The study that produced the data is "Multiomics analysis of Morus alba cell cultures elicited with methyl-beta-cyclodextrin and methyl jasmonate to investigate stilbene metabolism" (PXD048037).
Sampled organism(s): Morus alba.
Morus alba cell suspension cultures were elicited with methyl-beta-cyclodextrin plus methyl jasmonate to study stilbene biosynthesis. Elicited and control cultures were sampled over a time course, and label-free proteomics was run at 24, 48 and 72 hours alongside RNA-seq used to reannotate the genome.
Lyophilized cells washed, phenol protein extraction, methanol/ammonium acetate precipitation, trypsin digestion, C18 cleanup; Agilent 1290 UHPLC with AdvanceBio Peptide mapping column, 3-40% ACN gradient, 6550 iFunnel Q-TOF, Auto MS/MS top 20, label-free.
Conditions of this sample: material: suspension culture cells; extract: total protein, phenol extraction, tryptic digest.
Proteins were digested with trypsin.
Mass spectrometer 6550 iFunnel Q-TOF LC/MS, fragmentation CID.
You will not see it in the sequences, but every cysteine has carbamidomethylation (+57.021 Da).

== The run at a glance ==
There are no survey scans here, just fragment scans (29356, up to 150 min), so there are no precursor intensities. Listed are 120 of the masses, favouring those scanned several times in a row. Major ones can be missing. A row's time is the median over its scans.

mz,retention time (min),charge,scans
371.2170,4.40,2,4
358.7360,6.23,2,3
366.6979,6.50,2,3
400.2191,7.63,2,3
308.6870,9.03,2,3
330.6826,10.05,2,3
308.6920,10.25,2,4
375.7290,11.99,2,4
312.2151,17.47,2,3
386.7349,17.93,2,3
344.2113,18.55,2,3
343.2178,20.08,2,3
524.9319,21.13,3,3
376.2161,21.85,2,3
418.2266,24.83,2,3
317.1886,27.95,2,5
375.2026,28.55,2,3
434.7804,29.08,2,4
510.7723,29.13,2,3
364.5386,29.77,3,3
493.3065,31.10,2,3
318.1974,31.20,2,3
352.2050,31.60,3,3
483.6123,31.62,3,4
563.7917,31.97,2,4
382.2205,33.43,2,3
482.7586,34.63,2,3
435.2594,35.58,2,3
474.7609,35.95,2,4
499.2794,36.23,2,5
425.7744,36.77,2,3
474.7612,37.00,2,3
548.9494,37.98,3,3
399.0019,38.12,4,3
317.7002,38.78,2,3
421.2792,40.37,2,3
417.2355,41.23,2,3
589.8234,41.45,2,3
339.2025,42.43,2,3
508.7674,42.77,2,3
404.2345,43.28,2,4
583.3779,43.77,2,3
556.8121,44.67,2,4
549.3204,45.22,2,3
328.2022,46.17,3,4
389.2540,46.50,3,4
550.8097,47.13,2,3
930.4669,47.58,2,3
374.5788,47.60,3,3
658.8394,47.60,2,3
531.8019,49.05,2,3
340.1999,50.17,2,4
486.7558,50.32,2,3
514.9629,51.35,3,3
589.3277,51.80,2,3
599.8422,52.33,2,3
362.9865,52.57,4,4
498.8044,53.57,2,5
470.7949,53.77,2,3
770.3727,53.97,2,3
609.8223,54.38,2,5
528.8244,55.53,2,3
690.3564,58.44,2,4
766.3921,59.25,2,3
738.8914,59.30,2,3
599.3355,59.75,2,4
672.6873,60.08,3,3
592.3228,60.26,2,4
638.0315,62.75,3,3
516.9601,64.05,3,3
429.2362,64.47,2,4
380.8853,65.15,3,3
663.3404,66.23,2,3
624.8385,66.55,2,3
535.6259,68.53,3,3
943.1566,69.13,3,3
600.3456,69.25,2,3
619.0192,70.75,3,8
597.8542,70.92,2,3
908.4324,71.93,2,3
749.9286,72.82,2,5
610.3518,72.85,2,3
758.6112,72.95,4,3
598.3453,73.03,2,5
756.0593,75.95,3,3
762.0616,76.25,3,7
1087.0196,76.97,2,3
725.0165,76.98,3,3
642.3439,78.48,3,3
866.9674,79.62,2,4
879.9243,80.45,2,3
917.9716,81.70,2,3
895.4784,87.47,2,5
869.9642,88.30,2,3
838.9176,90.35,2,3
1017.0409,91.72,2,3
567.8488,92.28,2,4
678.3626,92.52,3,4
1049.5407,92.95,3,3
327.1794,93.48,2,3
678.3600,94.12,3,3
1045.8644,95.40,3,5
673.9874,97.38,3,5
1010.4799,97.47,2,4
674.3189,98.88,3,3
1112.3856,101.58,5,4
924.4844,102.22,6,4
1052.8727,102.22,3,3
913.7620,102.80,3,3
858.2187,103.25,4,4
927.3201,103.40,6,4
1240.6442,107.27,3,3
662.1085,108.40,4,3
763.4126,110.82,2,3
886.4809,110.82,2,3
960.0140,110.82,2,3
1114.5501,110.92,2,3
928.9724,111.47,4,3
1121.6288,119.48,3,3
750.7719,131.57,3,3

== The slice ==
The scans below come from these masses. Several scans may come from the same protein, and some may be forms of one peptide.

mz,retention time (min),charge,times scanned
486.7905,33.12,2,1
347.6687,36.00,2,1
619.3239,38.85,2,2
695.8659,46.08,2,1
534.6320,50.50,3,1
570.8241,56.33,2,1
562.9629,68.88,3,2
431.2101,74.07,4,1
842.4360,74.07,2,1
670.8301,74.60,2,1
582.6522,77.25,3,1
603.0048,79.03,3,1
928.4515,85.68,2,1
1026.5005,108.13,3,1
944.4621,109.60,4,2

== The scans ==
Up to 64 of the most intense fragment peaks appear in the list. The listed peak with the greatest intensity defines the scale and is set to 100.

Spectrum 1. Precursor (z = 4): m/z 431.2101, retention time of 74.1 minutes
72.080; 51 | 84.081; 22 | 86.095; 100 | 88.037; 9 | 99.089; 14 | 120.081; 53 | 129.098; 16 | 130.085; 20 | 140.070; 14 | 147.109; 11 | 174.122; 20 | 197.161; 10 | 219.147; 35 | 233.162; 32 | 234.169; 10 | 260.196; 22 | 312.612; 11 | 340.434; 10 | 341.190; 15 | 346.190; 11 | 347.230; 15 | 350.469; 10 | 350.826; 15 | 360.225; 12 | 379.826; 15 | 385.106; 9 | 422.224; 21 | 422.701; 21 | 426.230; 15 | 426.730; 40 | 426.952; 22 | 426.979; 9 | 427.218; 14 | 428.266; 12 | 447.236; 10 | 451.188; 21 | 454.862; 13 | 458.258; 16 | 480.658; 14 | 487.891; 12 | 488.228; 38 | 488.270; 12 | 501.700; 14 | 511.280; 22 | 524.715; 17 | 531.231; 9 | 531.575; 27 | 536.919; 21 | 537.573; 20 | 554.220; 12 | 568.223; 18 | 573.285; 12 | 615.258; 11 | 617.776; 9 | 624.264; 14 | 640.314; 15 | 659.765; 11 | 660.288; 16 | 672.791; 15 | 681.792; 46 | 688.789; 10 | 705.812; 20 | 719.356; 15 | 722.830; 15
Candidates, best first:
* LFVGGLSFGTDDQSLK with a potassium ion in place of a proton (+37.956 Da) (unlocalised)	40%
Peak labels:
72.080; 51 <immonium V> | 84.081; 22 <immonium K-NH3> | 86.095; 100 <immonium L/I> | 88.037; 9 <unknown> | 99.089; 14 <unknown> | 120.081; 53 <immonium F> | 129.098; 16 <unknown> | 130.085; 20 <y1-NH3+> | 140.070; 14 <unknown> | 147.109; 11 <y1+> | 174.122; 20 <unknown> | 197.161; 10 <unknown> | 219.147; 35 <unknown> | 233.162; 32 <a2+> | 234.169; 10 <unknown> | 260.196; 22 <y2+> | 312.612; 11 <unknown> | 340.434; 10 <unknown> | 341.190; 15 <unknown> | 346.190; 11 <unknown> | 347.230; 15 <y3+> | 350.469; 10 <unknown> | 350.826; 15 <unknown> | 360.225; 12 <b3+> | 379.826; 15 <unknown> | 385.106; 9 <unknown> | 422.224; 21 <unknown> | 422.701; 21 <unknown> | 426.230; 15 <unknown> | 426.730; 40 <unknown> | 426.952; 22 <prec-NH3++++> | 426.979; 9 <unknown> | 427.218; 14 <unknown> | 428.266; 12 <unknown> | 447.236; 10 <unknown> | 451.188; 21 <y8++> | 454.862; 13 <unknown> | 458.258; 16 <y4-NH3+> | 480.658; 14 <unknown> | 487.891; 12 <unknown> | 488.228; 38 <unknown> | 488.270; 12 <unknown> | 501.700; 14 <unknown> | 511.280; 22 <unknown> | 524.715; 17 <y9++> | 531.231; 9 <unknown> | 531.575; 27 <unknown> | 536.919; 21 <unknown> | 537.573; 20 <unknown> | 554.220; 12 <unknown> | 568.223; 18 <y10++> | 573.285; 12 <y5-NH3+> | 615.258; 11 <unknown> | 617.776; 9 <unknown> | 624.264; 14 <unknown> | 640.314; 15 <unknown> | 659.765; 11 <unknown> | 660.288; 16 <unknown> | 672.791; 15 <y13-H2O++> | 681.792; 46 <y13++> | 688.789; 10 <unknown> | 705.812; 20 <unknown> | 719.356; 15 <unknown> | 722.830; 15 <y14-NH3++>

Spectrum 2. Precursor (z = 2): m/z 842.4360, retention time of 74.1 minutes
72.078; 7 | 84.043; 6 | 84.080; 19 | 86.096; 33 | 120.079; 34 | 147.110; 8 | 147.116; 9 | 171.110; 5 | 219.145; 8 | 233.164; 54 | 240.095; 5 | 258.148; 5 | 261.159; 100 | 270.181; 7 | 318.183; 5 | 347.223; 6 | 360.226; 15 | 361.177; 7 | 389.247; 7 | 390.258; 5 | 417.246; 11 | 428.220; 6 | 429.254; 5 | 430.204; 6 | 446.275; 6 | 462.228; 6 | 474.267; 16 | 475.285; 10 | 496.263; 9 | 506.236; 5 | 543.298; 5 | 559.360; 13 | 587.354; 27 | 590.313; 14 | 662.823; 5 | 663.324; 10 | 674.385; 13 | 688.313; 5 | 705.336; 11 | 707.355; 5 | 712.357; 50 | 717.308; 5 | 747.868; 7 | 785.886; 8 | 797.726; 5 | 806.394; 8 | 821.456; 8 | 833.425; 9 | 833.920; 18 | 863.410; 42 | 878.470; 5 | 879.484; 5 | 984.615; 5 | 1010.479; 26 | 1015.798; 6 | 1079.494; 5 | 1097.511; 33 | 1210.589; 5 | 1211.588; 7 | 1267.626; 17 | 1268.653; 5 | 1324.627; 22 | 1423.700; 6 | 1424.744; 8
Candidates, best first:
* LFVGGLSFGTDDQSLK	99%
Peak labels:
72.078; 7 <immonium V> | 84.043; 6 <immonium Q-NH3> | 84.080; 19 <immonium K-NH3> | 86.096; 33 <immonium L/I> | 120.079; 34 <immonium F> | 147.110; 8 <unknown> | 147.116; 9 <y1+> | 171.110; 5 <unknown> | 219.145; 8 <unknown> | 233.164; 54 <a2+> | 240.095; 5 <unknown> | 258.148; 5 <unknown> | 261.159; 100 <b2+> | 270.181; 7 <unknown> | 318.183; 5 <unknown> | 347.223; 6 <y3+> | 360.226; 15 <b3+> | 361.177; 7 <unknown> | 389.247; 7 <unknown> | 390.258; 5 <unknown> | 417.246; 11 <b4+> | 428.220; 6 <unknown> | 429.254; 5 <unknown> | 430.204; 6 <unknown> | 446.275; 6 <a5+> | 462.228; 6 <unknown> | 474.267; 16 <b5+> | 475.285; 10 <y4+> | 496.263; 9 <unknown> | 506.236; 5 <unknown> | 543.298; 5 <unknown> | 559.360; 13 <a6+> | 587.354; 27 <b6+> | 590.313; 14 <y5+> | 662.823; 5 <y13++> | 663.324; 10 <unknown> | 674.385; 13 <b7+> | 688.313; 5 <y6-NH3+> | 705.336; 11 <y6+> | 707.355; 5 <unknown> | 712.357; 50 <y14++> | 717.308; 5 <unknown> | 747.868; 7 <unknown> | 785.886; 8 <y15++> | 797.726; 5 <unknown> | 806.394; 8 <y7+> | 821.456; 8 <b8+> | 833.425; 9 <prec-H2O++> | 833.920; 18 <prec-NH3++> | 863.410; 42 <y8+> | 878.470; 5 <b9+> | 879.484; 5 <unknown> | 984.615; 5 <unknown> | 1010.479; 26 <y9+> | 1015.798; 6 <unknown> | 1079.494; 5 <y10-H2O+> | 1097.511; 33 <y10+> | 1210.589; 5 <y11+> | 1211.588; 7 <y11+ isotope> | 1267.626; 17 <y12+> | 1268.653; 5 <unknown> | 1324.627; 22 <y13+> | 1423.700; 6 <y14+> | 1424.744; 8 <unknown>

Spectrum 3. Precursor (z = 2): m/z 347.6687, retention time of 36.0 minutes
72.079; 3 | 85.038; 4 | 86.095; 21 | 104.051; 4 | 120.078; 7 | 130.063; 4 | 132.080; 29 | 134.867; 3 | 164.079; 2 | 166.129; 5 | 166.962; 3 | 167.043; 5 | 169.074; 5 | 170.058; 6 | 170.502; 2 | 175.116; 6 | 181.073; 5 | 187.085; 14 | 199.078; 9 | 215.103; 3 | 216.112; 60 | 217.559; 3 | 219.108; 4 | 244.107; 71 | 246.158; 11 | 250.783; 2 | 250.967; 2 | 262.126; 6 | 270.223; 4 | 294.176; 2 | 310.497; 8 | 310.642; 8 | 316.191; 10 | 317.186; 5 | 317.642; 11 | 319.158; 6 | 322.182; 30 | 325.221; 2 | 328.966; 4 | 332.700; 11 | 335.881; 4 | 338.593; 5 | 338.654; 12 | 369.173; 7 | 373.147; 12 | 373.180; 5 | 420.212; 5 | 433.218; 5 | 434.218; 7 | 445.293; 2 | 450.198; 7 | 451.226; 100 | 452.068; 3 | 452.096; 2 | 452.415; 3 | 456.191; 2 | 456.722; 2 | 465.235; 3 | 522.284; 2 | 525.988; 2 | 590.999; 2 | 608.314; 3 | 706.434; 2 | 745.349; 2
Candidates, best first: unknown

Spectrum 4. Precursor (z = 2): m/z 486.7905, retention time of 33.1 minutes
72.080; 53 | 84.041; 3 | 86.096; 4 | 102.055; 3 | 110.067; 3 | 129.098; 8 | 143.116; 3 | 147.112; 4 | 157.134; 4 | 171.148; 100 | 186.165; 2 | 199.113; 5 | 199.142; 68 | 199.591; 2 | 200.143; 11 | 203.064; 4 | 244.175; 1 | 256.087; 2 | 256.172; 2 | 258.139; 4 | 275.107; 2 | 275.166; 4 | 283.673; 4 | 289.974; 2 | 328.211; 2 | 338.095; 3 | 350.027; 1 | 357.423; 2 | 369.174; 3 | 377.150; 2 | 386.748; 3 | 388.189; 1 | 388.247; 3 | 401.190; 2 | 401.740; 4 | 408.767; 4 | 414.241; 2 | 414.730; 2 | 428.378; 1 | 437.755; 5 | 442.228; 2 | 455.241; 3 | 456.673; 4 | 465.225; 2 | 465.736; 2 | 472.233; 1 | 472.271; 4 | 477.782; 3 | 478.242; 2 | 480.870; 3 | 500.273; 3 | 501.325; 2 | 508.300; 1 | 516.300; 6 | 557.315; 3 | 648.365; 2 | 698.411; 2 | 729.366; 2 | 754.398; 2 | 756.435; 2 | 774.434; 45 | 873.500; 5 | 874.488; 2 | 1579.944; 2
Candidates, best first:
* VVGSELIQK	95%
Peak labels:
72.080; 53 <immonium V> | 84.041; 3 <unknown> | 86.096; 4 <immonium L/I> | 102.055; 3 <immonium E> | 110.067; 3 <unknown> | 129.098; 8 <unknown> | 143.116; 3 <unknown> | 147.112; 4 <y1+> | 157.134; 4 <unknown> | 171.148; 100 <a2+> | 186.165; 2 <unknown> | 199.113; 5 <unknown> | 199.142; 68 <b2+> | 199.591; 2 <unknown> | 200.143; 11 <unknown> | 203.064; 4 <unknown> | 244.175; 1 <unknown> | 256.087; 2 <unknown> | 256.172; 2 <unknown> | 258.139; 4 <unknown> | 275.107; 2 <unknown> | 275.166; 4 <unknown> | 283.673; 4 <unknown> | 289.974; 2 <unknown> | 328.211; 2 <unknown> | 338.095; 3 <unknown> | 350.027; 1 <unknown> | 357.423; 2 <unknown> | 369.174; 3 <unknown> | 377.150; 2 <unknown> | 386.748; 3 <unknown> | 388.189; 1 <unknown> | 388.247; 3 <unknown> | 401.190; 2 <unknown> | 401.740; 4 <unknown> | 408.767; 4 <unknown> | 414.241; 2 <unknown> | 414.730; 2 <unknown> | 428.378; 1 <unknown> | 437.755; 5 <unknown> | 442.228; 2 <unknown> | 455.241; 3 <unknown> | 456.673; 4 <unknown> | 465.225; 2 <unknown> | 465.736; 2 <unknown> | 472.233; 1 <b5+> | 472.271; 4 <unknown> | 477.782; 3 <prec-H2O++> | 478.242; 2 <unknown> | 480.870; 3 <unknown> | 500.273; 3 <unknown> | 501.325; 2 <unknown> | 508.300; 1 <unknown> | 516.300; 6 <unknown> | 557.315; 3 <unknown> | 648.365; 2 <unknown> | 698.411; 2 <b7+> | 729.366; 2 <unknown> | 754.398; 2 <unknown> | 756.435; 2 <y7-H2O+> | 774.434; 45 <y7+> | 873.500; 5 <y8+> | 874.488; 2 <unknown> | 1579.944; 2 <unknown>

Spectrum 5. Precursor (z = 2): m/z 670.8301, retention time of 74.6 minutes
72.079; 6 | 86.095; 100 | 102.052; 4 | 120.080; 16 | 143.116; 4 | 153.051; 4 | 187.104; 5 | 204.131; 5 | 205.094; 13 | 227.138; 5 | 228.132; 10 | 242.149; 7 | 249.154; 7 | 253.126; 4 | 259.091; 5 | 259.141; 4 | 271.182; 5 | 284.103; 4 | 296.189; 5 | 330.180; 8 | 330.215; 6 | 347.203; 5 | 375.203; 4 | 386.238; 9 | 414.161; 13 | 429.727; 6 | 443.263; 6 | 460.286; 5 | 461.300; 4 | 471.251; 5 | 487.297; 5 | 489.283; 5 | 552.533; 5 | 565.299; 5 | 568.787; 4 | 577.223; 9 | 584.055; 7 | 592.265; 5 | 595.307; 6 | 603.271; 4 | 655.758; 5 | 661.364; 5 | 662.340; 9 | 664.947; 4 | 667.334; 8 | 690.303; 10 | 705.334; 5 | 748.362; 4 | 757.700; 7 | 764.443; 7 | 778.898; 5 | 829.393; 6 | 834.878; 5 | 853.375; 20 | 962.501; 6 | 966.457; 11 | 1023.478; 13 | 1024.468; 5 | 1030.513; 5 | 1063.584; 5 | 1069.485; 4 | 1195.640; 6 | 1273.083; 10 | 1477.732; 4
Candidates, best first:
* FGLGLYLYHEE	99%
Peak labels:
72.079; 6 <unknown> | 86.095; 100 <immonium L/I> | 102.052; 4 <unknown> | 120.080; 16 <immonium F> | 143.116; 4 <unknown> | 153.051; 4 <unknown> | 187.104; 5 <unknown> | 204.131; 5 <unknown> | 205.094; 13 <b2+> | 227.138; 5 <unknown> | 228.132; 10 <int(GLG)> | 242.149; 7 <unknown> | 249.154; 7 <unknown> | 253.126; 4 <unknown> | 259.091; 5 <y2-H2O+> | 259.141; 4 <unknown> | 271.182; 5 <unknown> | 284.103; 4 <unknown> | 296.189; 5 <unknown> | 330.180; 8 <unknown> | 330.215; 6 <unknown> | 347.203; 5 <unknown> | 375.203; 4 <b4+> | 386.238; 9 <unknown> | 414.161; 13 <y3+> | 429.727; 6 <unknown> | 443.263; 6 <unknown> | 460.286; 5 <unknown> | 461.300; 4 <unknown> | 471.251; 5 <unknown> | 487.297; 5 <unknown> | 489.283; 5 <unknown> | 552.533; 5 <unknown> | 565.299; 5 <unknown> | 568.787; 4 <y9++> | 577.223; 9 <y4+> | 584.055; 7 <unknown> | 592.265; 5 <unknown> | 595.307; 6 <unknown> | 603.271; 4 <unknown> | 655.758; 5 <unknown> | 661.364; 5 <unknown> | 662.340; 9 <unknown> | 664.947; 4 <unknown> | 667.334; 8 <unknown> | 690.303; 10 <y5+> | 705.334; 5 <unknown> | 748.362; 4 <unknown> | 757.700; 7 <unknown> | 764.443; 7 <b7+> | 778.898; 5 <unknown> | 829.393; 6 <unknown> | 834.878; 5 <unknown> | 853.375; 20 <y6+> | 962.501; 6 <unknown> | 966.457; 11 <y7+> | 1023.478; 13 <y8+> | 1024.468; 5 <unknown> | 1030.513; 5 <unknown> | 1063.584; 5 <unknown> | 1069.485; 4 <unknown> | 1195.640; 6 <unknown> | 1273.083; 10 <unknown> | 1477.732; 4 <unknown>

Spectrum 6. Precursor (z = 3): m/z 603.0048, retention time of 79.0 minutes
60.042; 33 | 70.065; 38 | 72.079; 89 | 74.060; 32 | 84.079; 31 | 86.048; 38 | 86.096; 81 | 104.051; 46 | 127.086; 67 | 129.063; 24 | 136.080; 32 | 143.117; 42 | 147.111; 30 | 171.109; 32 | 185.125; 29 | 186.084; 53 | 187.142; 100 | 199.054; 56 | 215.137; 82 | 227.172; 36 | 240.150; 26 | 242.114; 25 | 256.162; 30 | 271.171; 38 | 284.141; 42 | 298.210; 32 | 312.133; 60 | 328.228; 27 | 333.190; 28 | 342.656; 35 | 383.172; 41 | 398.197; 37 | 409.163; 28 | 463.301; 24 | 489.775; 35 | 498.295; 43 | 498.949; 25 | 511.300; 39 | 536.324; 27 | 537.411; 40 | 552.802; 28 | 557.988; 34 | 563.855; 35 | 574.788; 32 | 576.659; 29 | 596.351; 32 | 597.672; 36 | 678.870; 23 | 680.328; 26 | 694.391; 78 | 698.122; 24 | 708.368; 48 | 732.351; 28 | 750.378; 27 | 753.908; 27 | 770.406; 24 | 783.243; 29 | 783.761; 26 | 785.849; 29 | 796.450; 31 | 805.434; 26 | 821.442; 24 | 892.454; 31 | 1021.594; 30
Candidates, best first: no peptide assigned

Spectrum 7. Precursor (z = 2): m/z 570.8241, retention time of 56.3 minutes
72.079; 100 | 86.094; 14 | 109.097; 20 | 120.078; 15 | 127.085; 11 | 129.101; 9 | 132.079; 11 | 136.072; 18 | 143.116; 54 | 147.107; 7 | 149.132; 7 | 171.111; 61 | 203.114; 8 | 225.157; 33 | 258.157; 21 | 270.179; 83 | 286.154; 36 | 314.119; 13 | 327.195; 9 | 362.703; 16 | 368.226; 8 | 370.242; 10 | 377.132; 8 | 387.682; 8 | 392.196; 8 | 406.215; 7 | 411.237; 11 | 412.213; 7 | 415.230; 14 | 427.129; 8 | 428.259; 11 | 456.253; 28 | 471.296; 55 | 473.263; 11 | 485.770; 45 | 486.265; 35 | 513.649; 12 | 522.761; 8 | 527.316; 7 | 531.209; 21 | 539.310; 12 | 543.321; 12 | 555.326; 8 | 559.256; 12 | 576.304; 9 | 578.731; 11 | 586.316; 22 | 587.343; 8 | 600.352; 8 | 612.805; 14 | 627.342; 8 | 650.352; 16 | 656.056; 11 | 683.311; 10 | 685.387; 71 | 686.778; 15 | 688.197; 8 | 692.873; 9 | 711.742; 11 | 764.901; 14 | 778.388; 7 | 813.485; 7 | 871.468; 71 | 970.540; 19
Candidates, best first:
* AVVWVDPNIK	99%
Peak labels:
72.079; 100 <immonium V> | 86.094; 14 <immonium L/I> | 109.097; 20 <unknown> | 120.078; 15 <unknown> | 127.085; 11 <unknown> | 129.101; 9 <y1-H2O+> | 132.079; 11 <unknown> | 136.072; 18 <unknown> | 143.116; 54 <a2+> | 147.107; 7 <unknown> | 149.132; 7 <unknown> | 171.111; 61 <b2+> | 203.114; 8 <unknown> | 225.157; 33 <unknown> | 258.157; 21 <int(VW-CO)> | 270.179; 83 <b3+> | 286.154; 36 <int(VW)> | 314.119; 13 <unknown> | 327.195; 9 <unknown> | 362.703; 16 <unknown> | 368.226; 8 <unknown> | 370.242; 10 <unknown> | 377.132; 8 <unknown> | 387.682; 8 <unknown> | 392.196; 8 <unknown> | 406.215; 7 <unknown> | 411.237; 11 <unknown> | 412.213; 7 <unknown> | 415.230; 14 <unknown> | 427.129; 8 <unknown> | 428.259; 11 <unknown> | 456.253; 28 <b4+> | 471.296; 55 <y4+> | 473.263; 11 <unknown> | 485.770; 45 <y8++> | 486.265; 35 <unknown> | 513.649; 12 <unknown> | 522.761; 8 <unknown> | 527.316; 7 <unknown> | 531.209; 21 <unknown> | 539.310; 12 <unknown> | 543.321; 12 <unknown> | 555.326; 8 <b5+> | 559.256; 12 <unknown> | 576.304; 9 <unknown> | 578.731; 11 <unknown> | 586.316; 22 <y5+> | 587.343; 8 <unknown> | 600.352; 8 <unknown> | 612.805; 14 <unknown> | 627.342; 8 <unknown> | 650.352; 16 <unknown> | 656.056; 11 <unknown> | 683.311; 10 <unknown> | 685.387; 71 <y6+> | 686.778; 15 <unknown> | 688.197; 8 <unknown> | 692.873; 9 <unknown> | 711.742; 11 <unknown> | 764.901; 14 <unknown> | 778.388; 7 <unknown> | 813.485; 7 <unknown> | 871.468; 71 <y7+> | 970.540; 19 <y8+>

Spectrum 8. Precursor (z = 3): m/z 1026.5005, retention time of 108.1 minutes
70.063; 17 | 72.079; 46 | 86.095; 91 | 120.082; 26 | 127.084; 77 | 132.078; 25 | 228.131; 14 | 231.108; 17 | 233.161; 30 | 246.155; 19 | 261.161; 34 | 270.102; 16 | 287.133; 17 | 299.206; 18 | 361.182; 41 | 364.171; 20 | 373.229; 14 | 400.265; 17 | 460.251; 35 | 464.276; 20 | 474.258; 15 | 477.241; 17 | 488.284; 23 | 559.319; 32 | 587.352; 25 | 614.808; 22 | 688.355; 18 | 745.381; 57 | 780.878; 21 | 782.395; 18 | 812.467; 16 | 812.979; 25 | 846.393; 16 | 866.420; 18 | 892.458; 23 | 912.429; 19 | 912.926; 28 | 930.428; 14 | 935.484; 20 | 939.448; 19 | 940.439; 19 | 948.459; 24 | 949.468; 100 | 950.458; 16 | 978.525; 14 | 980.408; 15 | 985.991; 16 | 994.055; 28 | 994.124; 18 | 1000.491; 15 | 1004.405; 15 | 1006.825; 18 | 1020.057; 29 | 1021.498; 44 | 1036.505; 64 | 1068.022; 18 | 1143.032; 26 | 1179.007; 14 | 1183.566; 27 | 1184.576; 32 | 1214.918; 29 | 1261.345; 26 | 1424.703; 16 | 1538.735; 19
Candidates, best first:
* LFVGGLSFGTDDQSLK(+43.01)DAFSGFGEVVDAR	40%
Peak labels:
70.063; 17 <unknown> | 72.079; 46 <immonium V> | 86.095; 91 <immonium L/I> | 120.082; 26 <immonium F> | 127.084; 77 <unknown> | 132.078; 25 <unknown> | 228.131; 14 <int(GGL)> | 231.108; 17 <unknown> | 233.161; 30 <a2+> | 246.155; 19 <y2+> | 261.161; 34 <b2+> | 270.102; 16 <unknown> | 287.133; 17 <int(K(+43.01)D)> | 299.206; 18 <unknown> | 361.182; 41 <y3+> | 364.171; 20 <unknown> | 373.229; 14 <unknown> | 400.265; 17 <unknown> | 460.251; 35 <y4+> | 464.276; 20 <unknown> | 474.258; 15 <unknown> | 477.241; 17 <unknown> | 488.284; 23 <unknown> | 559.319; 32 <y5+> | 587.352; 25 <b6+> | 614.808; 22 <unknown> | 688.355; 18 <y6+> | 745.381; 57 <y7+> | 780.878; 21 <unknown> | 782.395; 18 <unknown> | 812.467; 16 <unknown> | 812.979; 25 <unknown> | 846.393; 16 <unknown> | 866.420; 18 <unknown> | 892.458; 23 <y8+> | 912.429; 19 <b17++> | 912.926; 28 <b17++ isotope> | 930.428; 14 <unknown> | 935.484; 20 <unknown> | 939.448; 19 <b18-NH3++> | 940.439; 19 <unknown> | 948.459; 24 <unknown> | 949.468; 100 <y9+> | 950.458; 16 <unknown> | 978.525; 14 <unknown> | 980.408; 15 <unknown> | 985.991; 16 <unknown> | 994.055; 28 <unknown> | 994.124; 18 <unknown> | 1000.491; 15 <unknown> | 1004.405; 15 <unknown> | 1006.825; 18 <unknown> | 1020.057; 29 <unknown> | 1021.498; 44 <b19++> | 1036.505; 64 <y10+> | 1068.022; 18 <unknown> | 1143.032; 26 <unknown> | 1179.007; 14 <unknown> | 1183.566; 27 <y11+> | 1184.576; 32 <y11+ isotope> | 1214.918; 29 <unknown> | 1261.345; 26 <unknown> | 1424.703; 16 <unknown> | 1538.735; 19 <unknown>

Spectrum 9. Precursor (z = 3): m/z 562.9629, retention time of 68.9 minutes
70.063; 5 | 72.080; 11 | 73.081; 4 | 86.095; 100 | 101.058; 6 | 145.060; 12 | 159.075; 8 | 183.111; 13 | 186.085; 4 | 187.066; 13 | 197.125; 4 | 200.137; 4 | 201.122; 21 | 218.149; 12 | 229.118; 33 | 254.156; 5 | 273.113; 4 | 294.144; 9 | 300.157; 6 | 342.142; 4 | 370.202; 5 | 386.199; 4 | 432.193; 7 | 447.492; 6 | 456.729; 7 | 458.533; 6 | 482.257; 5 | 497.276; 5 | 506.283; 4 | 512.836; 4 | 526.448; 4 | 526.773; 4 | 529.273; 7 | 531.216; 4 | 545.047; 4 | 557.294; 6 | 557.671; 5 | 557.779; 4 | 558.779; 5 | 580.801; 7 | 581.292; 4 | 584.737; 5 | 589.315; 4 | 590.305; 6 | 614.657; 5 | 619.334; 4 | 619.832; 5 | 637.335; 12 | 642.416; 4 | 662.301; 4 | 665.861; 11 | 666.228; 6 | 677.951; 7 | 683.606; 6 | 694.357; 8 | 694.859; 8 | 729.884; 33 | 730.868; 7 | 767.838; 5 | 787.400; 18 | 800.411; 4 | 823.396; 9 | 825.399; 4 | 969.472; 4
Candidates, best first:
* LDAGGILSHSFELEAK	99%
Peak labels:
70.063; 5 <unknown> | 72.080; 11 <unknown> | 73.081; 4 <unknown> | 86.095; 100 <immonium L/I> | 101.058; 6 <unknown> | 145.060; 12 <unknown> | 159.075; 8 <unknown> | 183.111; 13 <unknown> | 186.085; 4 <int(AGG)> | 187.066; 13 <unknown> | 197.125; 4 <unknown> | 200.137; 4 <unknown> | 201.122; 21 <a2+> | 218.149; 12 <y2+> | 229.118; 33 <b2+> | 254.156; 5 <unknown> | 273.113; 4 <unknown> | 294.144; 9 <unknown> | 300.157; 6 <b3+> | 342.142; 4 <unknown> | 370.202; 5 <unknown> | 386.199; 4 <unknown> | 432.193; 7 <unknown> | 447.492; 6 <unknown> | 456.729; 7 <unknown> | 458.533; 6 <unknown> | 482.257; 5 <unknown> | 497.276; 5 <unknown> | 506.283; 4 <unknown> | 512.836; 4 <unknown> | 526.448; 4 <unknown> | 526.773; 4 <unknown> | 529.273; 7 <unknown> | 531.216; 4 <unknown> | 545.047; 4 <unknown> | 557.294; 6 <prec-NH3+++> | 557.671; 5 <unknown> | 557.779; 4 <unknown> | 558.779; 5 <unknown> | 580.801; 7 <y10++> | 581.292; 4 <unknown> | 584.737; 5 <unknown> | 589.315; 4 <y5+> | 590.305; 6 <unknown> | 614.657; 5 <unknown> | 619.334; 4 <unknown> | 619.832; 5 <unknown> | 637.335; 12 <y11++> | 642.416; 4 <unknown> | 662.301; 4 <unknown> | 665.861; 11 <y12++> | 666.228; 6 <unknown> | 677.951; 7 <unknown> | 683.606; 6 <unknown> | 694.357; 8 <y13++> | 694.859; 8 <y13++ isotope> | 729.884; 33 <y14++> | 730.868; 7 <unknown> | 767.838; 5 <unknown> | 787.400; 18 <y15++> | 800.411; 4 <unknown> | 823.396; 9 <unknown> | 825.399; 4 <unknown> | 969.472; 4 <unknown>

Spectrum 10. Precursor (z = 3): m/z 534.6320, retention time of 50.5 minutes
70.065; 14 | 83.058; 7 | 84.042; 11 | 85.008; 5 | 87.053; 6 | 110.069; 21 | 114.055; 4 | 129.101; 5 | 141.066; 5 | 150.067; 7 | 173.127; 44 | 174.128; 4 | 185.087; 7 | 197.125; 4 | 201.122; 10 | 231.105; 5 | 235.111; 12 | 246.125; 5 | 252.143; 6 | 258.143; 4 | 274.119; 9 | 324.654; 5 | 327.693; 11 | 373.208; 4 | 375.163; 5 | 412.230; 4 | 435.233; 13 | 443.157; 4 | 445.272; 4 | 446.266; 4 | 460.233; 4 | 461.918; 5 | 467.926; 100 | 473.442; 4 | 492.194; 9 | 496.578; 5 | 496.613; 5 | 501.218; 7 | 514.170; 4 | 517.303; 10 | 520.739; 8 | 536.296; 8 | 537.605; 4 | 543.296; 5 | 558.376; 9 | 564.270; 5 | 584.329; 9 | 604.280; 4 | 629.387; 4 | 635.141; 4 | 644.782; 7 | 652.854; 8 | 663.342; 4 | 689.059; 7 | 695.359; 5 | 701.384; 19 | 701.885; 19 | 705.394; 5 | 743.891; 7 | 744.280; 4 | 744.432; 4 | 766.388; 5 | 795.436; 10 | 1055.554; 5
Candidates, best first: unassigned

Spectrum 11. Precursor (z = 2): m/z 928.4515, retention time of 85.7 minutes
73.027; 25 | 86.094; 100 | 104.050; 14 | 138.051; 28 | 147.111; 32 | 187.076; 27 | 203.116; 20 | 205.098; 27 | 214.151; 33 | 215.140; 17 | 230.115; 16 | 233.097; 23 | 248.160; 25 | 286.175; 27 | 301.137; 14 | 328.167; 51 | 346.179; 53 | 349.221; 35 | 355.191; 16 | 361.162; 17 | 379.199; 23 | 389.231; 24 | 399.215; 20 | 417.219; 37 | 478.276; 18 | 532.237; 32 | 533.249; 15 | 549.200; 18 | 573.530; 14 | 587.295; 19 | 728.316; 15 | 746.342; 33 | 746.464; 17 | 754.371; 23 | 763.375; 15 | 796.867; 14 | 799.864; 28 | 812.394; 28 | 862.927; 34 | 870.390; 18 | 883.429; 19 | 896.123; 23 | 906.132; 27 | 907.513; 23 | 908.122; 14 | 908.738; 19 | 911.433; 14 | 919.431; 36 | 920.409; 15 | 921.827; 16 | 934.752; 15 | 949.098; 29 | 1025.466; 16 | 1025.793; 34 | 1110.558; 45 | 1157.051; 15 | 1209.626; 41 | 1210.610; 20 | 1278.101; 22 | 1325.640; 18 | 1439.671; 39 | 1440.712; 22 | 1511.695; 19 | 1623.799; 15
Candidates, best first:
* MTLADDVNLEEFVMTK	90%
Peak labels:
73.027; 25 <unknown> | 86.094; 100 <immonium L/I> | 104.050; 14 <immonium M> | 138.051; 28 <unknown> | 147.111; 32 <y1+> | 187.076; 27 <unknown> | 203.116; 20 <unknown> | 205.098; 27 <a2+> | 214.151; 33 <unknown> | 215.140; 17 <int(TL)> | 230.115; 16 <unknown> | 233.097; 23 <b2+> | 248.160; 25 <y2+> | 286.175; 27 <int(TLA)> | 301.137; 14 <unknown> | 328.167; 51 <b3-H2O+> | 346.179; 53 <b3+> | 349.221; 35 <unknown> | 355.191; 16 <unknown> | 361.162; 17 <unknown> | 379.199; 23 <y3+> | 389.231; 24 <unknown> | 399.215; 20 <unknown> | 417.219; 37 <b4+> | 478.276; 18 <y4+> | 532.237; 32 <b5+> | 533.249; 15 <unknown> | 549.200; 18 <unknown> | 573.530; 14 <unknown> | 587.295; 19 <unknown> | 728.316; 15 <b7-H2O+> | 746.342; 33 <b7+> | 746.464; 17 <unknown> | 754.371; 23 <y6+> | 763.375; 15 <unknown> | 796.867; 14 <unknown> | 799.864; 28 <unknown> | 812.394; 28 <y14++> | 862.927; 34 <y15++> | 870.390; 18 <unknown> | 883.429; 19 <y7+> | 896.123; 23 <unknown> | 906.132; 27 <unknown> | 907.513; 23 <unknown> | 908.122; 14 <unknown> | 908.738; 19 <unknown> | 911.433; 14 <unknown> | 919.431; 36 <prec-H2O++> | 920.409; 15 <unknown> | 921.827; 16 <unknown> | 934.752; 15 <unknown> | 949.098; 29 <unknown> | 1025.466; 16 <unknown> | 1025.793; 34 <unknown> | 1110.558; 45 <y9+> | 1157.051; 15 <unknown> | 1209.626; 41 <y10+> | 1210.610; 20 <unknown> | 1278.101; 22 <unknown> | 1325.640; 18 <unknown> | 1439.671; 39 <y12+> | 1440.712; 22 <unknown> | 1511.695; 19 <unknown> | 1623.799; 15 <y14+>

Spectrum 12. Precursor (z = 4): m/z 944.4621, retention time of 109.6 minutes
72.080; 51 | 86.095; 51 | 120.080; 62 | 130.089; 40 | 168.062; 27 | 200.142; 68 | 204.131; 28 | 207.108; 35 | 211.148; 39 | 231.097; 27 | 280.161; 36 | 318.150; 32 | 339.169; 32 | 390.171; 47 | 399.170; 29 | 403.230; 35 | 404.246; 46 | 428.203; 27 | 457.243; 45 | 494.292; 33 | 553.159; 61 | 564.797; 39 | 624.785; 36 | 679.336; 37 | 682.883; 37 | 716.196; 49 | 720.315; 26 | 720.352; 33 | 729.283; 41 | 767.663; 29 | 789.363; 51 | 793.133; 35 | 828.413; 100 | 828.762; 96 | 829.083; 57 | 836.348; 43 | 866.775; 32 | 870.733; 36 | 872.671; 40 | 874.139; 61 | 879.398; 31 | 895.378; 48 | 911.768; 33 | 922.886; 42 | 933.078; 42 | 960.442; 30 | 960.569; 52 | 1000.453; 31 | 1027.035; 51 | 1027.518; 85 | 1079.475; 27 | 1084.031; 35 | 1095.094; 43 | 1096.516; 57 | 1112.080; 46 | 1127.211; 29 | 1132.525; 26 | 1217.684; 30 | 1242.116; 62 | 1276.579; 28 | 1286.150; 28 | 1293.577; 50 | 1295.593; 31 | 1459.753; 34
Candidates, best first: no confident match

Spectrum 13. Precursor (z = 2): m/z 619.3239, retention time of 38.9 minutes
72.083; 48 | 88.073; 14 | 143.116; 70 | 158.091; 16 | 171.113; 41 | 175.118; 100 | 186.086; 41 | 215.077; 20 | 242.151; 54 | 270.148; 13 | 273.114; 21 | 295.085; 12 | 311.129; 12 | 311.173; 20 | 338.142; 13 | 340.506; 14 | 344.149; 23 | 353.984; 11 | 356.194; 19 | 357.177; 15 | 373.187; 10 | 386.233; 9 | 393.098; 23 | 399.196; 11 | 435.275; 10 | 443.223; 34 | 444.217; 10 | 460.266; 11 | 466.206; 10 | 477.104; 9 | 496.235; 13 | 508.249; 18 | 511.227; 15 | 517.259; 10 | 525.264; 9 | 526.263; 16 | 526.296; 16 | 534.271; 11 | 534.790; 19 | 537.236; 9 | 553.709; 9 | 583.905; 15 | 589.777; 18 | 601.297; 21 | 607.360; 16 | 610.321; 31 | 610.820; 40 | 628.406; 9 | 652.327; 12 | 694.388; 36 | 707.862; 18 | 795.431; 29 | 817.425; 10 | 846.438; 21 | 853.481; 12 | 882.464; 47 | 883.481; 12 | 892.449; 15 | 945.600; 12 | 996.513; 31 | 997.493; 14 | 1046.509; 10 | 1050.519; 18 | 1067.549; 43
Candidates, best first:
* AVANSTSATFLR	90%
Peak labels:
72.083; 48 <immonium V> | 88.073; 14 <unknown> | 143.116; 70 <a2+> | 158.091; 16 <y1-NH3+> | 171.113; 41 <b2+> | 175.118; 100 <y1+> | 186.086; 41 <int(AN)> | 215.077; 20 <unknown> | 242.151; 54 <b3+> | 270.148; 13 <unknown> | 273.114; 21 <unknown> | 295.085; 12 <unknown> | 311.129; 12 <unknown> | 311.173; 20 <unknown> | 338.142; 13 <unknown> | 340.506; 14 <unknown> | 344.149; 23 <unknown> | 353.984; 11 <unknown> | 356.194; 19 <b4+> | 357.177; 15 <unknown> | 373.187; 10 <unknown> | 386.233; 9 <unknown> | 393.098; 23 <unknown> | 399.196; 11 <unknown> | 435.275; 10 <y3+> | 443.223; 34 <b5+> | 444.217; 10 <unknown> | 460.266; 11 <unknown> | 466.206; 10 <unknown> | 477.104; 9 <unknown> | 496.235; 13 <unknown> | 508.249; 18 <unknown> | 511.227; 15 <unknown> | 517.259; 10 <unknown> | 525.264; 9 <y10-H2O++> | 526.263; 16 <b6-H2O+> | 526.296; 16 <unknown> | 534.271; 11 <y10++> | 534.790; 19 <unknown> | 537.236; 9 <unknown> | 553.709; 9 <unknown> | 583.905; 15 <unknown> | 589.777; 18 <unknown> | 601.297; 21 <unknown> | 607.360; 16 <y5+> | 610.321; 31 <prec-H2O++> | 610.820; 40 <prec-NH3++> | 628.406; 9 <unknown> | 652.327; 12 <unknown> | 694.388; 36 <y6+> | 707.862; 18 <unknown> | 795.431; 29 <y7+> | 817.425; 10 <unknown> | 846.438; 21 <unknown> | 853.481; 12 <unknown> | 882.464; 47 <y8+> | 883.481; 12 <unknown> | 892.449; 15 <unknown> | 945.600; 12 <unknown> | 996.513; 31 <y9+> | 997.493; 14 <unknown> | 1046.509; 10 <b11-NH3+> | 1050.519; 18 <y10-NH3+> | 1067.549; 43 <y10+>

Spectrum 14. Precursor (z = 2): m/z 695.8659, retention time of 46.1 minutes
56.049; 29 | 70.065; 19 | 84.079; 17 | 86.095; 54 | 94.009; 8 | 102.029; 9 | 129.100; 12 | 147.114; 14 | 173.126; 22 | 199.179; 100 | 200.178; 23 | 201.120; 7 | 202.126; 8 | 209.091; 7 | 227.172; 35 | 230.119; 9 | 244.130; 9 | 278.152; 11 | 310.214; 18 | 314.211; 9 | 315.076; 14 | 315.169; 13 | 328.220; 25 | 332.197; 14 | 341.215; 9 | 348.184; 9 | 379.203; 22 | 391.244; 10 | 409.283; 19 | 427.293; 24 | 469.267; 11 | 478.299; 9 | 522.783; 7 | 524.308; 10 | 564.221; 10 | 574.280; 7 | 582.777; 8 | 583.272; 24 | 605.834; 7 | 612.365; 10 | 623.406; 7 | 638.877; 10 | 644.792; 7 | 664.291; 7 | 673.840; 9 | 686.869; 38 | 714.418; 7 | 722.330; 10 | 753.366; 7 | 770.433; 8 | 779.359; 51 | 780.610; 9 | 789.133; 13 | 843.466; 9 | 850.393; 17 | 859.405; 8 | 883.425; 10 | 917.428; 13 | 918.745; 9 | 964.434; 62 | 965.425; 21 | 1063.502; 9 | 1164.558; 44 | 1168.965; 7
Candidates, best first:
* IITVNAGEDVTMK	99%
Peak labels:
56.049; 29 <unknown> | 70.065; 19 <unknown> | 84.079; 17 <immonium K-NH3> | 86.095; 54 <immonium L/I> | 94.009; 8 <unknown> | 102.029; 9 <unknown> | 129.100; 12 <y1-H2O+> | 147.114; 14 <y1+> | 173.126; 22 <int(TV-CO)> | 199.179; 100 <a2+> | 200.178; 23 <unknown> | 201.120; 7 <int(TV)> | 202.126; 8 <unknown> | 209.091; 7 <unknown> | 227.172; 35 <b2+> | 230.119; 9 <unknown> | 244.130; 9 <unknown> | 278.152; 11 <y2+> | 310.214; 18 <b3-H2O+> | 314.211; 9 <unknown> | 315.076; 14 <unknown> | 315.169; 13 <unknown> | 328.220; 25 <b3+> | 332.197; 14 <unknown> | 341.215; 9 <unknown> | 348.184; 9 <unknown> | 379.203; 22 <y3+> | 391.244; 10 <unknown> | 409.283; 19 <b4-H2O+> | 427.293; 24 <b4+> | 469.267; 11 <unknown> | 478.299; 9 <unknown> | 522.783; 7 <unknown> | 524.308; 10 <b5-NH3+> | 564.221; 10 <unknown> | 574.280; 7 <y11-NH3++> | 582.777; 8 <y11++> | 583.272; 24 <unknown> | 605.834; 7 <unknown> | 612.365; 10 <b6+> | 623.406; 7 <unknown> | 638.877; 10 <unknown> | 644.792; 7 <unknown> | 664.291; 7 <unknown> | 673.840; 9 <unknown> | 686.869; 38 <prec-H2O++> | 714.418; 7 <unknown> | 722.330; 10 <y6+> | 753.366; 7 <unknown> | 770.433; 8 <unknown> | 779.359; 51 <y7+> | 780.610; 9 <unknown> | 789.133; 13 <unknown> | 843.466; 9 <unknown> | 850.393; 17 <y8+> | 859.405; 8 <unknown> | 883.425; 10 <unknown> | 917.428; 13 <unknown> | 918.745; 9 <unknown> | 964.434; 62 <y9+> | 965.425; 21 <unknown> | 1063.502; 9 <y10+> | 1164.558; 44 <y11+> | 1168.965; 7 <unknown>

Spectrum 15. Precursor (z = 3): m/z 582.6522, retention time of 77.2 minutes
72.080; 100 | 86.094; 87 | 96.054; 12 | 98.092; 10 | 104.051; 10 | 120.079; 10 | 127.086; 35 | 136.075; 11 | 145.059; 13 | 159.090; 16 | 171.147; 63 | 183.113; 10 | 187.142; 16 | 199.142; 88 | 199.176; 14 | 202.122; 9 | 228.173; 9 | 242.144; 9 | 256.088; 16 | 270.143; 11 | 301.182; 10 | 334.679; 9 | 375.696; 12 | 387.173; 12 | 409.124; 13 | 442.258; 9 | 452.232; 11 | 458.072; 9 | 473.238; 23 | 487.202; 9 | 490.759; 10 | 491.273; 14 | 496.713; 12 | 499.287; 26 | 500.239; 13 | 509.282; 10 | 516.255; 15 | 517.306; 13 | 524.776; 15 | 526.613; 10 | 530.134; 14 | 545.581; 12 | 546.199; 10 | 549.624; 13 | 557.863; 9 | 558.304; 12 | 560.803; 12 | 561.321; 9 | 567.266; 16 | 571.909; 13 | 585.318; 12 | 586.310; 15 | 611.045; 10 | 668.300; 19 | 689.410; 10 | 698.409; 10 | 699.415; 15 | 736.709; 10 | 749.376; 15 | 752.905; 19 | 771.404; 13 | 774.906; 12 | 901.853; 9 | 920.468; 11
Against scan 4, the neutral mass is about 773.37 Da heavier. Recurring here: that scan's b2+ and b7+. Moved by the same mass: that scan's y1+ to 920.47 (y8+ here).
Candidates, best first:
* VVGSELIQK(+43.01)YLGDGPK	90%
Peak labels:
72.080; 100 <immonium V> | 86.094; 87 <immonium L/I> | 96.054; 12 <unknown> | 98.092; 10 <unknown> | 104.051; 10 <unknown> | 120.079; 10 <unknown> | 127.086; 35 <unknown> | 136.075; 11 <immonium Y> | 145.059; 13 <int(GS)> | 159.090; 16 <unknown> | 171.147; 63 <a2+> | 183.113; 10 <unknown> | 187.142; 16 <unknown> | 199.142; 88 <b2+> | 199.176; 14 <unknown> | 202.122; 9 <unknown> | 228.173; 9 <a3+> | 242.144; 9 <unknown> | 256.088; 16 <unknown> | 270.143; 11 <unknown> | 301.182; 10 <y3+> | 334.679; 9 <unknown> | 375.696; 12 <unknown> | 387.173; 12 <unknown> | 409.124; 13 <unknown> | 442.258; 9 <unknown> | 452.232; 11 <y8-NH3++> | 458.072; 9 <unknown> | 473.238; 23 <y5+> | 487.202; 9 <unknown> | 490.759; 10 <unknown> | 491.273; 14 <unknown> | 496.713; 12 <unknown> | 499.287; 26 <b9++> | 500.239; 13 <unknown> | 509.282; 10 <unknown> | 516.255; 15 <y9-NH3++> | 517.306; 13 <unknown> | 524.776; 15 <y9++> | 526.613; 10 <unknown> | 530.134; 14 <unknown> | 545.581; 12 <unknown> | 546.199; 10 <unknown> | 549.624; 13 <y15+++> | 557.863; 9 <unknown> | 558.304; 12 <unknown> | 560.803; 12 <unknown> | 561.321; 9 <unknown> | 567.266; 16 <unknown> | 571.909; 13 <unknown> | 585.318; 12 <b6+> | 586.310; 15 <y6+> | 611.045; 10 <unknown> | 668.300; 19 <unknown> | 689.410; 10 <unknown> | 698.409; 10 <b7+> | 699.415; 15 <unknown> | 736.709; 10 <unknown> | 749.376; 15 <y7+> | 752.905; 19 <unknown> | 771.404; 13 <unknown> | 774.906; 12 <unknown> | 901.853; 9 <unknown> | 920.468; 11 <y8+>

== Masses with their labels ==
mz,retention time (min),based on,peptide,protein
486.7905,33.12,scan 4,VVGSELIQK,26S proteasome regulatory subunit 4-B-like protein (W9SS15)
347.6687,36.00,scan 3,unlabelled,-
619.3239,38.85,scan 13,AVANSTSATFLR,26S proteasome regulatory subunit 4-B-like protein (W9SS15)
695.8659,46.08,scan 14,IITVNAGEDVTMK,AT-hook motif nuclear-localized protein (W9R2H5)
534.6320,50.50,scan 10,unlabelled,-
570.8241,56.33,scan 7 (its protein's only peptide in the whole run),AVVWVDPNIK,C2 domain-containing protein (W9R331) (rests on one peptide)
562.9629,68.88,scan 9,LDAGGILSHSFELEAK,Translocon-associated protein subunit beta (W9R8U7)
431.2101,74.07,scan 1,LFVGGLSFGTDDQSLK with a potassium ion in place of a proton (+37.956 Da) (unlocalised) (only a guess),"Glycine-rich RNA-binding protein 2 (W9R7J8), if the peptide is right"
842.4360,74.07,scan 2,LFVGGLSFGTDDQSLK,Glycine-rich RNA-binding protein 2 (W9R7J8)
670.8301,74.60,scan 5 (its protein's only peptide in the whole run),FGLGLYLYHEE,DNA repair RAD52-like protein (W9SHJ2) (rests on one peptide)
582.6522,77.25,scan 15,VVGSELIQK(+43.01)YLGDGPK,26S proteasome regulatory subunit 4-B-like protein (W9SS15)
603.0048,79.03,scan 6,unlabelled,-
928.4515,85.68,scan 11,MTLADDVNLEEFVMTK,26S proteasome regulatory subunit 4-B-like protein (W9SS15)
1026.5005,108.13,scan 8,LFVGGLSFGTDDQSLK(+43.01)DAFSGFGEVVDAR (only a guess),"Glycine-rich RNA-binding protein 2 (W9R7J8), if the peptide is right"
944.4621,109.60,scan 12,unlabelled,-

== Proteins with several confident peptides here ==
- Scans 4, 11, 13 and 15: 4 peptides of 26S proteasome regulatory subunit 4-B-like protein (L484_015161, W9SS15, Morus notabilis). These scans cover residues 244-271 and 378-393 of its 446 residues.